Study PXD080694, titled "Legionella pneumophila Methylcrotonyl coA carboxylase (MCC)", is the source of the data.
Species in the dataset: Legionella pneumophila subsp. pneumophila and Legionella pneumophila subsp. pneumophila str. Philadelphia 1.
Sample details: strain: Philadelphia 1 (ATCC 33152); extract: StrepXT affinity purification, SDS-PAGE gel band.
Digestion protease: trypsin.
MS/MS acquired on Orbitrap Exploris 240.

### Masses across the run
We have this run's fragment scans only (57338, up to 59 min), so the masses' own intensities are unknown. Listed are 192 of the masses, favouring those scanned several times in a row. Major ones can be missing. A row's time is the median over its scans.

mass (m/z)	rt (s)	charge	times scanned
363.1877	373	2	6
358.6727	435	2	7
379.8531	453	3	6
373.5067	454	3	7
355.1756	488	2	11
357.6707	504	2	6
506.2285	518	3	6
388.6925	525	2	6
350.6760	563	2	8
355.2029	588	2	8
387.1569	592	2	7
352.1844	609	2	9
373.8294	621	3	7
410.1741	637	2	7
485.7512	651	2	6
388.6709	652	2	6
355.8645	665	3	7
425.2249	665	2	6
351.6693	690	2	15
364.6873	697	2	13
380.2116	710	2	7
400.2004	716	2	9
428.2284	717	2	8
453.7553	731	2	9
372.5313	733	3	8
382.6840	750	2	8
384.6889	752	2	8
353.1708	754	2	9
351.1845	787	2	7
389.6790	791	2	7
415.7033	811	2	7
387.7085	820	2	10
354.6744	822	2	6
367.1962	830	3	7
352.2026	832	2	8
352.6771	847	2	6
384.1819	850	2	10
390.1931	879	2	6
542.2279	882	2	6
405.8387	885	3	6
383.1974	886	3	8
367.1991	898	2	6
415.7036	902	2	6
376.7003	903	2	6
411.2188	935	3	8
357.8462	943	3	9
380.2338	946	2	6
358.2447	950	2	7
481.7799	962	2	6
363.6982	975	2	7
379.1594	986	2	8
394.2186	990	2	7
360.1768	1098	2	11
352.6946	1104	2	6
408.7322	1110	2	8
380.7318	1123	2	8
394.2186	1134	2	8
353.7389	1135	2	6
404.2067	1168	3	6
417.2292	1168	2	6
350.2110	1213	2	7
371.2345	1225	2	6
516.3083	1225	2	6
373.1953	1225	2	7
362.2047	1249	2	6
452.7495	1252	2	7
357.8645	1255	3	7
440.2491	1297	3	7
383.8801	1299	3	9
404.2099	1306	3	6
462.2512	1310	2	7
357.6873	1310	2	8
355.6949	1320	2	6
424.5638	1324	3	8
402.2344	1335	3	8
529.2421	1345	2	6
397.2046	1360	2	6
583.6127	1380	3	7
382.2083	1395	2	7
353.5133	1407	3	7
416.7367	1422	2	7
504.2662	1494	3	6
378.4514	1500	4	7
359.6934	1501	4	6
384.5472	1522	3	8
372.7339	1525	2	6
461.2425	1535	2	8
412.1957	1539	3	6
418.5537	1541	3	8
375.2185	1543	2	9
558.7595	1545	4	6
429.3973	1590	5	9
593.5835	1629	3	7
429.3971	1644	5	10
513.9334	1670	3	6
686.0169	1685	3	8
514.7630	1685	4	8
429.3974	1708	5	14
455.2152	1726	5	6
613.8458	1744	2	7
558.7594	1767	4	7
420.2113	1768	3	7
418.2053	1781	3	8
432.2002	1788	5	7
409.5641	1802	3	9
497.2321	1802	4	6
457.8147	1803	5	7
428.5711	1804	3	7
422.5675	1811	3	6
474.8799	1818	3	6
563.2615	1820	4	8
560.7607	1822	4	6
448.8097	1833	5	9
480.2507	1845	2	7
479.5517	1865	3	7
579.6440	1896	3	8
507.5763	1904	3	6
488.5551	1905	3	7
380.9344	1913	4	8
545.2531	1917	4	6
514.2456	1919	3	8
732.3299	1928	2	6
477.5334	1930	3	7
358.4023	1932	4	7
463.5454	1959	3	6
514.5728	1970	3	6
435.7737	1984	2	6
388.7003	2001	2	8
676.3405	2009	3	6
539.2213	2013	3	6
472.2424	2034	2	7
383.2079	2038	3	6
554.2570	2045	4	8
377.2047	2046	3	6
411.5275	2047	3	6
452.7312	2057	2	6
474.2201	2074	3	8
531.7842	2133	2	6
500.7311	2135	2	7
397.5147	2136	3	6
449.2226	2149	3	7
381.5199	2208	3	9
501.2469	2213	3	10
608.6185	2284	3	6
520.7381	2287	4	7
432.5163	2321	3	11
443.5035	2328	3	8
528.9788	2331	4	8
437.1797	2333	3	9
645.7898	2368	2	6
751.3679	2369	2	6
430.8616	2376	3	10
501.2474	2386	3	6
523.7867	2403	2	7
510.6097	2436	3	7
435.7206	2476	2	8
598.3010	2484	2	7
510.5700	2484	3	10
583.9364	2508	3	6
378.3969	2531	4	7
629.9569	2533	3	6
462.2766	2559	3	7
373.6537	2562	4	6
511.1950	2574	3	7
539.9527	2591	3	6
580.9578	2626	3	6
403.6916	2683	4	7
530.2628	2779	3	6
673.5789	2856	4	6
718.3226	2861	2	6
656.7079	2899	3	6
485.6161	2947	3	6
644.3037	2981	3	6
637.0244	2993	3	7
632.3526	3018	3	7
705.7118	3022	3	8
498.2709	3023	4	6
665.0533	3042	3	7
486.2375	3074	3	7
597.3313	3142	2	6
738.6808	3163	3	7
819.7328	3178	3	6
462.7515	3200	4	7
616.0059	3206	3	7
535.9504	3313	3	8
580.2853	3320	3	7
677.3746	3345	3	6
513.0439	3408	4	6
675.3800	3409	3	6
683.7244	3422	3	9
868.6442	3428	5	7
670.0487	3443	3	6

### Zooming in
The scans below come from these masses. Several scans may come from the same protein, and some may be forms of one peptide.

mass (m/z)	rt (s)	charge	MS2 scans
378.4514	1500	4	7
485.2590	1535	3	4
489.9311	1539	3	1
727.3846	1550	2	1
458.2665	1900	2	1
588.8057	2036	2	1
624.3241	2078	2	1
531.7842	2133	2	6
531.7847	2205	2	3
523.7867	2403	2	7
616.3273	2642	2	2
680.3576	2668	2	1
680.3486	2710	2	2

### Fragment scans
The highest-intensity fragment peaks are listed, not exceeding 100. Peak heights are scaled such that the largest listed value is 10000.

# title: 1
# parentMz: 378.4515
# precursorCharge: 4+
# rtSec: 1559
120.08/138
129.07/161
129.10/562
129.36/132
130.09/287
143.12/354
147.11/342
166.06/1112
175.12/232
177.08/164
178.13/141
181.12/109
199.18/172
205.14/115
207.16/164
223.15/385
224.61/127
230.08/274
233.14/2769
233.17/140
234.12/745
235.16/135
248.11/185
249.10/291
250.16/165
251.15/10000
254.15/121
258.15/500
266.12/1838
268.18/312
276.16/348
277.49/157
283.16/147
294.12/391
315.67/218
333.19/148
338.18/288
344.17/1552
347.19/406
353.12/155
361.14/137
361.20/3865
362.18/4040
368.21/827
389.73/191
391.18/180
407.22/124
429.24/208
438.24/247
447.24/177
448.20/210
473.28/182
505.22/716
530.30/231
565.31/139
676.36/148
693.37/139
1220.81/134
What it could be:
1. [Carbamidomethyl]-EKIHQISLGGDEK - 35%
2. EK[Carbamidomethyl]IHQISLGGDEK - 30%
3. E[Carbamidomethyl]KIHQISLGGDEK - 5%
Protein: Propionyl CoA carboxylase beta subunit (lpg1827, Q5ZUH1), if the peptide is right
Marked peaks (best match):
mz,ion
129.10,y1-H2O+
130.09,y1-NH3+
147.11,y1+
224.61,y4++
258.15,y2-H2O+
276.16,y2+
283.16,b4++
338.18,b5-H2O++
344.17,y7-H2O++
347.19,b5++
391.18,y3+
438.24,b7-H2O++
447.24,b7++
448.20,y4+
505.22,y5+
565.31,b4+
693.37,b5+

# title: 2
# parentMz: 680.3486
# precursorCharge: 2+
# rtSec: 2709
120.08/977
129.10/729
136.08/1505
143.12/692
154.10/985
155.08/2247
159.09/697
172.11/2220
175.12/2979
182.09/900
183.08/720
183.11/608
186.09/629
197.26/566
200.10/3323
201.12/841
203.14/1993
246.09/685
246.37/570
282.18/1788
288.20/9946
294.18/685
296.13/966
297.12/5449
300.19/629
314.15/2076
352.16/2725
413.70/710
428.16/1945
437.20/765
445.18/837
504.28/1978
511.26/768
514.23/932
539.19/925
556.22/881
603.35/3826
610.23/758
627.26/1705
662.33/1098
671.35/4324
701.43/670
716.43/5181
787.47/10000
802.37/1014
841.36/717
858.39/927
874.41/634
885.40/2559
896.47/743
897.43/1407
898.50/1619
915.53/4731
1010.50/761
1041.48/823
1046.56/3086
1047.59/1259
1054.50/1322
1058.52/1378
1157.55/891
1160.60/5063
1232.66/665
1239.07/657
What it could be:
1. QANMQALVTDLR - 90%
Protein: Propionyl CoA carboxylase beta subunit (lpg1827, Q5ZUH1)
Marked peaks:
mz,ion
172.11,a2+
175.12,y1+
182.09,b2-H2O+
183.08,b2-NH3+
183.11,int VT-H2O
186.09,int AN
200.10,b2+
201.12,int VT
246.09,int NM
288.20,y2+
296.13,b3-H2O+
297.12,b3-NH3+
314.15,b3+
428.16,b4-NH3+
445.18,b4+
504.28,y4+
556.22,b5-NH3+
603.35,y5+
627.26,b6-NH3+
671.35,p-H2O++
716.43,y6+
787.47,y7+
898.50,y8-NH3+
915.53,y8+
1046.56,y9+
1054.50,b10-H2O+
1160.60,y10+

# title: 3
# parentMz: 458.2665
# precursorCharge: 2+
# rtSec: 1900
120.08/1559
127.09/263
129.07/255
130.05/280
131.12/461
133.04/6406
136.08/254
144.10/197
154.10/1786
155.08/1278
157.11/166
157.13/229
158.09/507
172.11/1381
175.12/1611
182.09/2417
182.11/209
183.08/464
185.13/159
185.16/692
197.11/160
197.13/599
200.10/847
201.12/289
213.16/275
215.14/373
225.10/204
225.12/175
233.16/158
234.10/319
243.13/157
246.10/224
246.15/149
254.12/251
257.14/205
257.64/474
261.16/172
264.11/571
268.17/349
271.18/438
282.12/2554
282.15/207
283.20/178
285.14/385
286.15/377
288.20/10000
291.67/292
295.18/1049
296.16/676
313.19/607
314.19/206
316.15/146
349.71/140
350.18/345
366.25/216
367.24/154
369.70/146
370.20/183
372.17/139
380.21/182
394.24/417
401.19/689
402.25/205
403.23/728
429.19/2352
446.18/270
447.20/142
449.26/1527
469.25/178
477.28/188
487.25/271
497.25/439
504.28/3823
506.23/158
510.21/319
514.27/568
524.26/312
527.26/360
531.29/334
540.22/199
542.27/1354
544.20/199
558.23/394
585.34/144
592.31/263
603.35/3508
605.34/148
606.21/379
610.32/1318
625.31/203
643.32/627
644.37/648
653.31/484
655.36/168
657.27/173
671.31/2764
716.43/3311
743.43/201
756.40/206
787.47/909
Against scan 2, the neutral mass is about 444.16 Da lighter. Shared peaks include that scan's b2+, y1+, y2+, y4+, y5+, y6+ and y7+.
What it could be:
1. QALVTDLR - 99%
Protein: Propionyl CoA carboxylase beta subunit (lpg1827, Q5ZUH1)
Marked peaks:
mz,ion
157.11,y1-H2O+
157.13,int AL-CO
158.09,y1-NH3+
172.11,a2+
175.12,y1+
182.09,b2-H2O+
183.08,b2-NH3+
185.13,int AL
185.16,int LV-CO
200.10,b2+
201.12,int VT
213.16,int LV
271.18,y2-NH3+
288.20,y2+
295.18,b3-H2O+
296.16,b3-NH3+
316.15,int VTD
349.71,y6-H2O++
403.23,y3+
449.26,p-H2O++
487.25,y4-NH3+
504.28,y4+
585.34,y5-H2O+
603.35,y5+
610.32,b6-H2O+
716.43,y6+
787.47,y7+

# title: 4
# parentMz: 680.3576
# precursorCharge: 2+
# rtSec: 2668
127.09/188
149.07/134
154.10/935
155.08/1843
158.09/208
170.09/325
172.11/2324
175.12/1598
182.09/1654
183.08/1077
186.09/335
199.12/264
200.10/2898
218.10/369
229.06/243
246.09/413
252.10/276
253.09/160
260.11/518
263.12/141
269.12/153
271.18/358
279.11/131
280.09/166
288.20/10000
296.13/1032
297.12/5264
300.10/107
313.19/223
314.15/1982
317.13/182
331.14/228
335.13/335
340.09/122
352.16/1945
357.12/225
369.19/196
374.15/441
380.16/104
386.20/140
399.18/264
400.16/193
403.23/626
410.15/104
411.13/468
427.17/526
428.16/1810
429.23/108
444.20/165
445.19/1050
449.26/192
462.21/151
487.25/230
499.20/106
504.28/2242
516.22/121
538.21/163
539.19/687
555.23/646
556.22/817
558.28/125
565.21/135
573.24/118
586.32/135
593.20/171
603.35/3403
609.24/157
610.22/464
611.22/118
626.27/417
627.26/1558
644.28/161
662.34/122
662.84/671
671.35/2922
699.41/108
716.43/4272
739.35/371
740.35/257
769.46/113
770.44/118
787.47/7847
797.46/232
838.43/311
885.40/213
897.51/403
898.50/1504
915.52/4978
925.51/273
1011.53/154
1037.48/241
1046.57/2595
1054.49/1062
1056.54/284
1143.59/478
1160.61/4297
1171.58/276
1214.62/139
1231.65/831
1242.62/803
Same precursor as scan 2. The peaks in common include that scan's y2+, y4+, y5+, y6+, y7+, y8+, y9+ and y10+.
What it could be:
1. QANMQALVTDLR - 99%
Protein: Propionyl CoA carboxylase beta subunit (lpg1827, Q5ZUH1)
Marked peaks:
mz,ion
158.09,y1-NH3+
172.11,a2+
175.12,y1+
182.09,b2-H2O+
183.08,b2-NH3+
186.09,int AN
200.10,b2+
218.10,int NM-CO
246.09,int NM
260.11,int MQ
271.18,y2-NH3+
288.20,y2+
296.13,b3-H2O+
297.12,b3-NH3+
313.19,int QAL
314.15,b3+
317.13,int ANM
331.14,int MQA
374.15,int NMQ
386.20,y3-NH3+
403.23,y3+
427.17,b4-H2O+
428.16,b4-NH3+
429.23,int LVTD
445.19,b4+
449.26,y8-H2O++
487.25,y4-NH3+
504.28,y4+
555.23,b5-H2O+
556.22,b5-NH3+
573.24,b5+
586.32,y5-NH3+
603.35,y5+
626.27,b6-H2O+
627.26,b6-NH3+
644.28,b6+
671.35,p-H2O++
699.41,y6-NH3+
716.43,y6+
739.35,b7-H2O+
769.46,y7-H2O+
770.44,y7-NH3+
787.47,y7+
838.43,b8-H2O+
897.51,y8-H2O+
898.50,y8-NH3+
915.52,y8+
1046.57,y9+
1054.49,b10-H2O+
1143.59,y10-NH3+
1160.61,y10+
1214.62,y11-NH3+
1231.65,y11+

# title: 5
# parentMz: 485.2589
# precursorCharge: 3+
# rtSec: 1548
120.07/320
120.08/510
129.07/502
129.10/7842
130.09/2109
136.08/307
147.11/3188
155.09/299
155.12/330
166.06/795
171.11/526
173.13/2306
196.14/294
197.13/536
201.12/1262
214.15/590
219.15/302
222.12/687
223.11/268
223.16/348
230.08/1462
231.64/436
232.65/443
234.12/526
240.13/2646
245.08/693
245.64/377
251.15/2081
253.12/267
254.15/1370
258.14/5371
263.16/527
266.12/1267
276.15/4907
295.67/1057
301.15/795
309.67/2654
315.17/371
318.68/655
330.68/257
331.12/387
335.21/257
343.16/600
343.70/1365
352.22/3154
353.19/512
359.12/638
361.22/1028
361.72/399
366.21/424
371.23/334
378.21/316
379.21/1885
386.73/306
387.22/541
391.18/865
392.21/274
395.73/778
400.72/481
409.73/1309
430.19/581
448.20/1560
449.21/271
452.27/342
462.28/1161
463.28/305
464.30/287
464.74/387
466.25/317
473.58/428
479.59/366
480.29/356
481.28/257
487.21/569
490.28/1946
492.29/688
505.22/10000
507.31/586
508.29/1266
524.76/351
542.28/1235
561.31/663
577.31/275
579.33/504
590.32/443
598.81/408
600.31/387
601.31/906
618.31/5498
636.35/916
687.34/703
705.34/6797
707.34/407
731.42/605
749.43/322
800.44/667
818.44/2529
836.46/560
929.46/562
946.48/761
What it could be:
1. EKIHQISLGGDEK - 99%
Protein: Propionyl CoA carboxylase beta subunit (lpg1827, Q5ZUH1)
Marked peaks:
mz,ion
129.10,y1-H2O+
130.09,y1-NH3+
147.11,y1+
171.11,int LG
173.13,int IS-CO
201.12,int IS
223.16,int IH-CO
230.08,int GGD
240.13,b2-H2O+
245.08,int DE
245.64,b4-H2O++
251.15,int IH
253.12,y5++
258.14,b2+
266.12,int HQ
276.15,y2+
309.67,b5-H2O++
315.17,int SLGG
318.68,b5++
343.16,int LGGD
359.12,int GGDE
366.21,b6-H2O++
371.23,b3+
379.21,int IHQ
391.18,y3+
409.73,b7-H2O++
430.19,y4-H2O+
448.20,y4+
464.74,y9-H2O++
479.59,p-NH3+++
480.29,a4+
487.21,y5-H2O+
490.28,b4-H2O+
492.29,int IHQI
505.22,y5+
508.29,b4+
542.28,y10++
598.81,y11++
600.31,y6-H2O+
618.31,y6+
636.35,b5+
687.34,y7-H2O+
705.34,y7+
731.42,b6-H2O+
749.43,b6+
818.44,y8+
836.46,b7+
929.46,y9-NH3+
946.48,y9+

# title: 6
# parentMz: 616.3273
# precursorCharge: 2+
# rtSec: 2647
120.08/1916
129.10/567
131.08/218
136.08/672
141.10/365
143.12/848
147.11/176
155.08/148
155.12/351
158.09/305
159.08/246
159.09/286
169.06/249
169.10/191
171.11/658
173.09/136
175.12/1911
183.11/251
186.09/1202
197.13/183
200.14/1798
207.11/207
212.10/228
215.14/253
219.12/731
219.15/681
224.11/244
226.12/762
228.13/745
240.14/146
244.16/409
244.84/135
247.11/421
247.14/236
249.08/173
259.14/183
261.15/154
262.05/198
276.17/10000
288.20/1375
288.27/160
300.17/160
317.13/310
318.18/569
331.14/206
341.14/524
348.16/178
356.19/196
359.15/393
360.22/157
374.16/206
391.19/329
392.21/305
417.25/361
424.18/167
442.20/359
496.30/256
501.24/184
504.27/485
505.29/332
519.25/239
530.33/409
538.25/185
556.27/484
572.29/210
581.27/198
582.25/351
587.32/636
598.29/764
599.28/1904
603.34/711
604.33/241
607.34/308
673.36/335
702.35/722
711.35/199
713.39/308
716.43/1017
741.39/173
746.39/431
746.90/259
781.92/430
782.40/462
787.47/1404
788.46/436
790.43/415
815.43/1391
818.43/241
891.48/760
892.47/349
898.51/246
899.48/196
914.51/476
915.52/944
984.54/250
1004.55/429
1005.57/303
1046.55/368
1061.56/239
Against scan 2, this peptide measures about 128.04 Da lighter. Recurring here: scan 2's y1+, y2+, y4+, y5+, y6+, y7+, y8+ and y9+.
What it could be:
1. ANMQALVTDLR - 99%
Protein: Propionyl CoA carboxylase beta subunit (lpg1827, Q5ZUH1)
Marked peaks:
mz,ion
158.09,a2+
169.06,b2-NH3+
175.12,y1+
186.09,b2+
288.20,y2+
317.13,b3+
504.27,y4+
572.29,y10-NH3++
603.34,y5+
711.35,b7-NH3+
716.43,y6+
787.47,y7+
898.51,y8-NH3+
915.52,y8+
1046.55,y9+

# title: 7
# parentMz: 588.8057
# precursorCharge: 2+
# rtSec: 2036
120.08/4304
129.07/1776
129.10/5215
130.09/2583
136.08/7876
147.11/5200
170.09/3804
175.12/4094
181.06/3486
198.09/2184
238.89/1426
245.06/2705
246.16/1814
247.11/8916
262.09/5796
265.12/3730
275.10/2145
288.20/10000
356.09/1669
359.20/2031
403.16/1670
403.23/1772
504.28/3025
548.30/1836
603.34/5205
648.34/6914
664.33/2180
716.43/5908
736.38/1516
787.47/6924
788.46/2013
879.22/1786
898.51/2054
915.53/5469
Relative to scan 6, the neutral mass is about 55.04 Da lighter. Shared peaks include scan 6's y1+, y2+, y4+, y5+, y6+, y7+ and y8+. Moved by the same mass: that scan's b3+ to 262.09 (b2+ here).
What it could be:
1. NM[Oxidation]QALVTDLR - 99%
Protein: Propionyl CoA carboxylase beta subunit (lpg1827, Q5ZUH1)
Marked peaks:
mz,ion
175.12,y1+
198.09,b2-CH4SO+
245.06,b2-NH3+
262.09,b2+
288.20,y2+
403.23,y3+
504.28,y4+
603.34,y5+
716.43,y6+
787.47,y7+
898.51,y8-NH3+
915.53,y8+

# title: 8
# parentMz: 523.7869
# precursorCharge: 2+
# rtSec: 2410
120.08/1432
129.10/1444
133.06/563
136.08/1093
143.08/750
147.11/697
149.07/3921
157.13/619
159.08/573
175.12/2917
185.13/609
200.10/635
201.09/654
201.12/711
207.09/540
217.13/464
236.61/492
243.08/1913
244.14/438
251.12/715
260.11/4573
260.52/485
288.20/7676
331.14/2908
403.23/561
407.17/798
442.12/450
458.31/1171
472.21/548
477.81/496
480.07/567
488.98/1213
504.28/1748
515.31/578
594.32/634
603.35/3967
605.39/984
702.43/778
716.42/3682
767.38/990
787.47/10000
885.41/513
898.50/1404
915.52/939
Compared with scan 3, this peptide measures about 131.04 Da heavier. The peaks in common include that scan's y1+, y2+, y3+, y4+, y5+ and y7+. Shifted by that mass: that scan's b2+ to 331.14 (b3+ here).
What it could be:
1. MQALVTDLR - 99%
Protein: Propionyl CoA carboxylase beta subunit (lpg1827, Q5ZUH1)
Marked peaks:
mz,ion
157.13,int AL-CO
175.12,y1+
185.13,int AL
200.10,int QA
201.12,int VT
243.08,b2-NH3+
260.11,b2+
288.20,y2+
331.14,b3+
403.23,y3+
504.28,y4+
603.35,y5+
787.47,y7+
898.50,y8-NH3+
915.52,y8+

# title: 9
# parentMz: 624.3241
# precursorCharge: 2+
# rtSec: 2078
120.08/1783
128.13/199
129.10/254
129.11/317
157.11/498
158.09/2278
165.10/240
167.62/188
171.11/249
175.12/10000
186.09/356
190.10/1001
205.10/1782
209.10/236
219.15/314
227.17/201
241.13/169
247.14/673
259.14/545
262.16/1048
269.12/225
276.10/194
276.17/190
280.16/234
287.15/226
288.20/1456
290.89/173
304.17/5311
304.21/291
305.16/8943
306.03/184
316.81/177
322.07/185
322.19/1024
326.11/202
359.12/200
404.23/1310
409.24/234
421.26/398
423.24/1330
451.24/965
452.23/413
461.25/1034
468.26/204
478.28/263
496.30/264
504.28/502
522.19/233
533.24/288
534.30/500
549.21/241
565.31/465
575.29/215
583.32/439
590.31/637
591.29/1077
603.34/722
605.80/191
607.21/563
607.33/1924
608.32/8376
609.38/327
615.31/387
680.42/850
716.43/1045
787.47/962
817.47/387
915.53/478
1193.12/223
Against scan 6, this peptide measures about 15.99 Da heavier. Recurring here: scan 6's b2+, y1+, y2+, y4+, y5+, y6+, y7+ and y8+.
What it could be:
1. ANM[Oxidation]QALVTDLR - 99%
Protein: Propionyl CoA carboxylase beta subunit (lpg1827, Q5ZUH1)
Marked peaks:
mz,ion
129.11,immonium R
157.11,y1-H2O+
158.09,a2+
175.12,y1+
186.09,b2+
269.12,b3-CH4SO+
288.20,y2+
504.28,y4+
603.34,y5+
615.31,p-H2O++
716.43,y6+
787.47,y7+
915.53,y8+

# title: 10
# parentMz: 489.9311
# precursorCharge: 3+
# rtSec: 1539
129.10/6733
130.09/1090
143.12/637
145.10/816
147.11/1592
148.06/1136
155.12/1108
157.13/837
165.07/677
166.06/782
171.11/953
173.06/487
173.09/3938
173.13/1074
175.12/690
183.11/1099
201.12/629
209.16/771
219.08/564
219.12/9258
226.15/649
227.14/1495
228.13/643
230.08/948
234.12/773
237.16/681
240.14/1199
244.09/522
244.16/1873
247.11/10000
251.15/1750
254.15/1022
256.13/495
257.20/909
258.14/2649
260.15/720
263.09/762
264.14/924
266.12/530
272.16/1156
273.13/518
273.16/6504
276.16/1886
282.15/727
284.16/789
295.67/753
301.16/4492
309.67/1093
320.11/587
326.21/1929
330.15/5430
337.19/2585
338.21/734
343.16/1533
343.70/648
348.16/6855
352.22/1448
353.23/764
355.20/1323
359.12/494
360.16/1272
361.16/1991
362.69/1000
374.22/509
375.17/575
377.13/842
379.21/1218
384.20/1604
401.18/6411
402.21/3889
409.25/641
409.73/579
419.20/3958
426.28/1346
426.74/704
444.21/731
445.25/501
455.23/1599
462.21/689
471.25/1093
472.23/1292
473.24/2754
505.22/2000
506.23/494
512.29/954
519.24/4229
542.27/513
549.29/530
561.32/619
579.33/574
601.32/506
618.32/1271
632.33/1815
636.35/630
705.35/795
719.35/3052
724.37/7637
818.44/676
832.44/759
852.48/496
What it could be: unassigned

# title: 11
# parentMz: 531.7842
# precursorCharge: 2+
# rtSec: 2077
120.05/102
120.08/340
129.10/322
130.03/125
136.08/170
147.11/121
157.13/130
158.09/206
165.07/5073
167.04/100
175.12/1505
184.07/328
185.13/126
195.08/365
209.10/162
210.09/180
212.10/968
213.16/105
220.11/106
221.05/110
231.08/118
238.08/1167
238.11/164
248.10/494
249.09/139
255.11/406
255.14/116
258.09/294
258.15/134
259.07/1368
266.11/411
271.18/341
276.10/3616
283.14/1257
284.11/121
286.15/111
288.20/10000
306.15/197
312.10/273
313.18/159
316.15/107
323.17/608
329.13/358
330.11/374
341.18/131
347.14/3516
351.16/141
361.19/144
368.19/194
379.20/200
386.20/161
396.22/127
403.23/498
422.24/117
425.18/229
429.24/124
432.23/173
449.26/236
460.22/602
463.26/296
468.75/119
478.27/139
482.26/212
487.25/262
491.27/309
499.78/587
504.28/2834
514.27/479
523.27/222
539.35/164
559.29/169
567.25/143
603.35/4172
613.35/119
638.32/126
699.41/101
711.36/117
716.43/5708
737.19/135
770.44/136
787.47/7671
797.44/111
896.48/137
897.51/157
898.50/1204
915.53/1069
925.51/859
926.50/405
Compared with scan 8, the neutral mass is about 15.99 Da heavier. Recurring here: that scan's y1+, y2+, y3+, y4+, y5+, y7+ and y8+. Moved by the same mass: scan 8's b2+ to 276.10, b3+ to 347.14.
What it could be:
1. M[Oxidation]QALVTDLR - 99%
Protein: Propionyl CoA carboxylase beta subunit (lpg1827, Q5ZUH1)
Marked peaks:
mz,ion
120.05,a1+
157.13,int AL-CO
158.09,y1-NH3+
175.12,y1+
185.13,int AL
212.10,b2-CH4SO+
213.16,int LV
248.10,a2+
258.09,b2-H2O+
259.07,b2-NH3+
271.18,y2-NH3+
276.10,b2+
283.14,b3-CH4SO+
288.20,y2+
313.18,int QAL
316.15,int VTD
329.13,b3-H2O+
330.11,b3-NH3+
347.14,b3+
386.20,y3-NH3+
396.22,b4-CH4SO+
403.23,y3+
432.23,a4+
449.26,y8-H2O++
460.22,b4+
487.25,y4-NH3+
499.78,p-CH4SO++
504.28,y4+
523.27,p-NH3++
559.29,b5+
603.35,y5+
699.41,y6-NH3+
716.43,y6+
770.44,y7-NH3+
787.47,y7+
897.51,y8-H2O+
898.50,y8-NH3+
915.53,y8+

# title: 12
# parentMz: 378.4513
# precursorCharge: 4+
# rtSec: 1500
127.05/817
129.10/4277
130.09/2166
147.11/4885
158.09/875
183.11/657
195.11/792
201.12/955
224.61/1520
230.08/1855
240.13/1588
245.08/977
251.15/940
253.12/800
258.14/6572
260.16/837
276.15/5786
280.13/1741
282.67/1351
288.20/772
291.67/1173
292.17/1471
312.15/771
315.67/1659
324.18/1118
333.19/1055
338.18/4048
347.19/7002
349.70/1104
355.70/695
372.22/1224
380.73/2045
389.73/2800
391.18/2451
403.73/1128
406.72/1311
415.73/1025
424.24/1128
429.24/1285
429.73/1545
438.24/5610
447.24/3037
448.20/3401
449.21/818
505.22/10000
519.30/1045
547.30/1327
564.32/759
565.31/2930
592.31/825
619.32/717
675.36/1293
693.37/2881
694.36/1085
What it could be:
1. [Carbamidomethyl]-EKIHQISLGGDEK - 40%
2. EK[Carbamidomethyl]IHQISLGGDEK - 20%
3. EKIH[Carbamidomethyl]QISLGGDEK - 10%
Protein: Propionyl CoA carboxylase beta subunit (lpg1827, Q5ZUH1), if the peptide is right
Marked peaks (best match):
mz,ion
129.10,y1-H2O+
130.09,y1-NH3+
147.11,y1+
183.11,int IS-H2O
201.12,int IS
224.61,y4++
230.08,int GGD
245.08,int DE
251.15,int IH
253.12,y5++
258.14,y2-H2O+
276.15,y2+
338.18,b5-H2O++
347.19,b5++
391.18,y3+
403.73,b6++
438.24,b7-H2O++
447.24,b7++
505.22,y5+
547.30,b4-H2O+
565.31,b4+
675.36,b5-H2O+
693.37,b5+

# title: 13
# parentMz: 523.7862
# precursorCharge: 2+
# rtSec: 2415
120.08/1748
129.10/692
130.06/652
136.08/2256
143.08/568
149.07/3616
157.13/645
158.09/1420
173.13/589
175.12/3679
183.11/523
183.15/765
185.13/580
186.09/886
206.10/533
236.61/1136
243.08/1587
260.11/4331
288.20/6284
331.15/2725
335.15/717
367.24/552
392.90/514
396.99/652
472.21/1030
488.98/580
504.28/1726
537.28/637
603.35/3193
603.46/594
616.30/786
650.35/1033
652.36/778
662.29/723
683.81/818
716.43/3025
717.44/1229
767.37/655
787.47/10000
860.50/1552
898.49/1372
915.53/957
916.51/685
Same precursor as scan 8 and at about the same time. The peaks in common include that scan's b2+, b3+, y1+, y2+, y4+, y5+, y7+ and y8+.
What it could be:
1. MQALVTDLR - 99%
Protein: Propionyl CoA carboxylase beta subunit (lpg1827, Q5ZUH1)
Marked peaks:
mz,ion
157.13,int AL-CO
158.09,y1-NH3+
175.12,y1+
185.13,int AL
243.08,b2-NH3+
260.11,b2+
288.20,y2+
331.15,b3+
504.28,y4+
603.35,y5+
716.43,y6+
787.47,y7+
898.49,y8-NH3+
915.53,y8+

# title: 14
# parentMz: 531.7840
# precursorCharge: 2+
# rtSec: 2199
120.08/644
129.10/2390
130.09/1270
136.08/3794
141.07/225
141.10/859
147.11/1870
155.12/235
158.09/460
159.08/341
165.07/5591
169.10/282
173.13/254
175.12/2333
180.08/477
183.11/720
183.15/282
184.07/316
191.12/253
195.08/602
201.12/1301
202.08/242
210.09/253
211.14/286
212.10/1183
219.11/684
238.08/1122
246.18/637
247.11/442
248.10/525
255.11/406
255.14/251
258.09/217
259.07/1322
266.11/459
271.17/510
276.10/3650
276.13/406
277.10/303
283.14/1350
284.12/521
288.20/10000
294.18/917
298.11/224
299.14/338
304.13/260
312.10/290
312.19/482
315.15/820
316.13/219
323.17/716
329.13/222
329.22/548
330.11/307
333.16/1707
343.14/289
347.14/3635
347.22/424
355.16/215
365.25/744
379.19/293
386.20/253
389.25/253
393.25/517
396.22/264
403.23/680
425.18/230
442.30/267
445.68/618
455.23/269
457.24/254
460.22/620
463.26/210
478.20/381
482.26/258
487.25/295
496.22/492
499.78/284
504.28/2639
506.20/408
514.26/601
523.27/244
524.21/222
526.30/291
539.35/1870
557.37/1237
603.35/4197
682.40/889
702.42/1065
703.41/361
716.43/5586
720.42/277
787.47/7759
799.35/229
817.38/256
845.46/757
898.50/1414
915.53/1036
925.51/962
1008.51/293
Same precursor as scan 11, but 2 min later. Shared peaks include that scan's y1+, y2+, y3+, y4+, y5+, y6+, y7+ and y8+.
What it could be:
1. M[Oxidation]QALVTDLR - 99%
Protein: Propionyl CoA carboxylase beta subunit (lpg1827, Q5ZUH1)
Marked peaks:
mz,ion
158.09,y1-NH3+
173.13,int VT-CO
175.12,y1+
183.11,int VT-H2O
201.12,int VT
212.10,b2-CH4SO+
248.10,a2+
259.07,b2-NH3+
271.17,y2-NH3+
276.10,b2+
283.14,b3-CH4SO+
288.20,y2+
329.13,b3-H2O+
330.11,b3-NH3+
347.14,b3+
386.20,y3-NH3+
403.23,y3+
460.22,b4+
487.25,y4-NH3+
504.28,y4+
523.27,p-NH3++
603.35,y5+
716.43,y6+
787.47,y7+
898.50,y8-NH3+
915.53,y8+

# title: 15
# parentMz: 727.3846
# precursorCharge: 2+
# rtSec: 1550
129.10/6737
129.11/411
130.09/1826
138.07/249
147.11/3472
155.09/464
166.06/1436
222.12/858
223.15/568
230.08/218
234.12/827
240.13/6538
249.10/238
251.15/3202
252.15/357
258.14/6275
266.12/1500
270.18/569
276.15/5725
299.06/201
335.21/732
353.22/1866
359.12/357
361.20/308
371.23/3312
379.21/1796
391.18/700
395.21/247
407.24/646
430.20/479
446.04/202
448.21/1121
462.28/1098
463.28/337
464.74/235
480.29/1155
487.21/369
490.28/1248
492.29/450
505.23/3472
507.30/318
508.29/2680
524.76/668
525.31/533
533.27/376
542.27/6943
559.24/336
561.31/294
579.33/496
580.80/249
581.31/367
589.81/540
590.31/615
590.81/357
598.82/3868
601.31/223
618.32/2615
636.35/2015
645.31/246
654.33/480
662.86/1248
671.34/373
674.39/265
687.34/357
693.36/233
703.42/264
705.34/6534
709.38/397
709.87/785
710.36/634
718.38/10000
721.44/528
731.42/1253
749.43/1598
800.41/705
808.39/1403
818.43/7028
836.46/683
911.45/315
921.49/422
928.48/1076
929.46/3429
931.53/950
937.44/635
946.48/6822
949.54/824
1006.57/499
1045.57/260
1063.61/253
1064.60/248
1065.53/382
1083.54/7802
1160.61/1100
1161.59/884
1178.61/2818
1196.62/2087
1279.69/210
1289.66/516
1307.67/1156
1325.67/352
Same neutral mass as scan 5, in a different charge state and at about the same time. Recurring here: scan 5's y3+, y4+, y5+, y7+, y8+, y9+, y10++ and y11++.
What it could be:
1. EKIHQISLGGDEK - 99%
Protein: Propionyl CoA carboxylase beta subunit (lpg1827, Q5ZUH1)
Marked peaks:
mz,ion
129.10,y1-H2O+
130.09,y1-NH3+
147.11,y1+
223.15,int IH-CO
230.08,int GGD
240.13,b2-H2O+
251.15,int IH
258.14,b2+
266.12,int HQ
276.15,y2+
353.22,b3-H2O+
359.12,int GGDE
371.23,b3+
379.21,int IHQ
391.18,y3+
430.20,y4-H2O+
448.21,y4+
464.74,y9-H2O++
480.29,a4+
487.21,y5-H2O+
490.28,b4-H2O+
492.29,int IHQI
505.23,y5+
507.30,int KIHQ
508.29,b4+
533.27,y10-H2O++
542.27,y10++
589.81,b11++
590.31,b11++ isotope
598.82,y11++
636.35,b5+
654.33,b12++
662.86,y12++
705.34,y7+
718.38,p-H2O++
721.44,a6+
731.42,b6-H2O+
749.43,b6+
800.41,y8-H2O+
818.43,y8+
836.46,b7+
928.48,y9-H2O+
929.46,y9-NH3+
931.53,b8-H2O+
946.48,y9+
949.54,b8+
1006.57,b9+
1065.53,y10-H2O+
1083.54,y10+
1160.61,b11-H2O+
1161.59,b11-NH3+
1178.61,b11+
1196.62,y11+
1289.66,b12-H2O+
1307.67,b12+

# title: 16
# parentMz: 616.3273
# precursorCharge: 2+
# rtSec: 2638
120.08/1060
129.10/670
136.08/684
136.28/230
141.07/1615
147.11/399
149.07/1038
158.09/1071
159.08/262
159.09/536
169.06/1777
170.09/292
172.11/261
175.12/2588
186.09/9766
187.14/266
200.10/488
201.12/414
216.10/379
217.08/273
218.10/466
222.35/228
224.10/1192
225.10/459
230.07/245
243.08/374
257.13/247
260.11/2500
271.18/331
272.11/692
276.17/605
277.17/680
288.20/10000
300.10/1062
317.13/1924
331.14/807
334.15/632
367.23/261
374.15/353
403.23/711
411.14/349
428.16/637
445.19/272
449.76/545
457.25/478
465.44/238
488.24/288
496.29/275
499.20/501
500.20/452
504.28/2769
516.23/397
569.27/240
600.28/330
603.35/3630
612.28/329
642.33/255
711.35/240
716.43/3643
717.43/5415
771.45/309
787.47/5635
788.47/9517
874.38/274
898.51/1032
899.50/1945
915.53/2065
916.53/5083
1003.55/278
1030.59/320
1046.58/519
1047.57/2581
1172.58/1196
Same precursor as scan 6 and at about the same time. Shared peaks include that scan's b3+, y1+, y2+, y4+, y5+, y6+, y7+ and y8+.
What it could be:
1. ANMQALVTDLR - 99%
Protein: Propionyl CoA carboxylase beta subunit (lpg1827, Q5ZUH1)
Marked peaks:
mz,ion
158.09,a2+
169.06,b2-NH3+
172.11,int QA-CO
175.12,y1+
186.09,b2+
200.10,int QA
201.12,int VT
217.08,int TD
260.11,int MQ
271.18,y2-NH3+
288.20,y2+
300.10,b3-NH3+
317.13,b3+
331.14,int MQA
403.23,y3+
428.16,b4-NH3+
445.19,b4+
499.20,b5-NH3+
504.28,y4+
516.23,b5+
603.35,y5+
612.28,b6-NH3+
711.35,b7-NH3+
716.43,y6+
787.47,y7+
898.51,y8-NH3+
915.53,y8+

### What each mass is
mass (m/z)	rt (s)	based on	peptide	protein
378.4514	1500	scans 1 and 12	[Carbamidomethyl]-EKIHQISLGGDEK (only a guess)	Propionyl CoA carboxylase beta subunit (Q5ZUH1), if the peptide is right
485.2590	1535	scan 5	EKIHQISLGGDEK	Propionyl CoA carboxylase beta subunit (Q5ZUH1)
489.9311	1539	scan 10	no label	-
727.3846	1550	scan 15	EKIHQISLGGDEK	Propionyl CoA carboxylase beta subunit (Q5ZUH1)
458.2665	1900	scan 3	QALVTDLR	Propionyl CoA carboxylase beta subunit (Q5ZUH1)
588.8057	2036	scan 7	NM[Oxidation]QALVTDLR	Propionyl CoA carboxylase beta subunit (Q5ZUH1)
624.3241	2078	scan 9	ANM[Oxidation]QALVTDLR	Propionyl CoA carboxylase beta subunit (Q5ZUH1)
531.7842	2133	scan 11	M[Oxidation]QALVTDLR	Propionyl CoA carboxylase beta subunit (Q5ZUH1)
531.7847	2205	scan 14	M[Oxidation]QALVTDLR	Propionyl CoA carboxylase beta subunit (Q5ZUH1)
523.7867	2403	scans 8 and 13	MQALVTDLR	Propionyl CoA carboxylase beta subunit (Q5ZUH1)
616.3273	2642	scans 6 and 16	ANMQALVTDLR	Propionyl CoA carboxylase beta subunit (Q5ZUH1)
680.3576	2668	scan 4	QANMQALVTDLR	Propionyl CoA carboxylase beta subunit (Q5ZUH1)
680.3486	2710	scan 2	QANMQALVTDLR	Propionyl CoA carboxylase beta subunit (Q5ZUH1)

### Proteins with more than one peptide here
- Scans 2, 3, 4, 5, 6, 7, 8, 9, 11, 13, 14, 15 and 16: 6 peptides of Propionyl CoA carboxylase beta subunit (lpg1827, Q5ZUH1). These scans cover residues 19-43 of its 535 residues. Scans 1 and 12 may belong here too.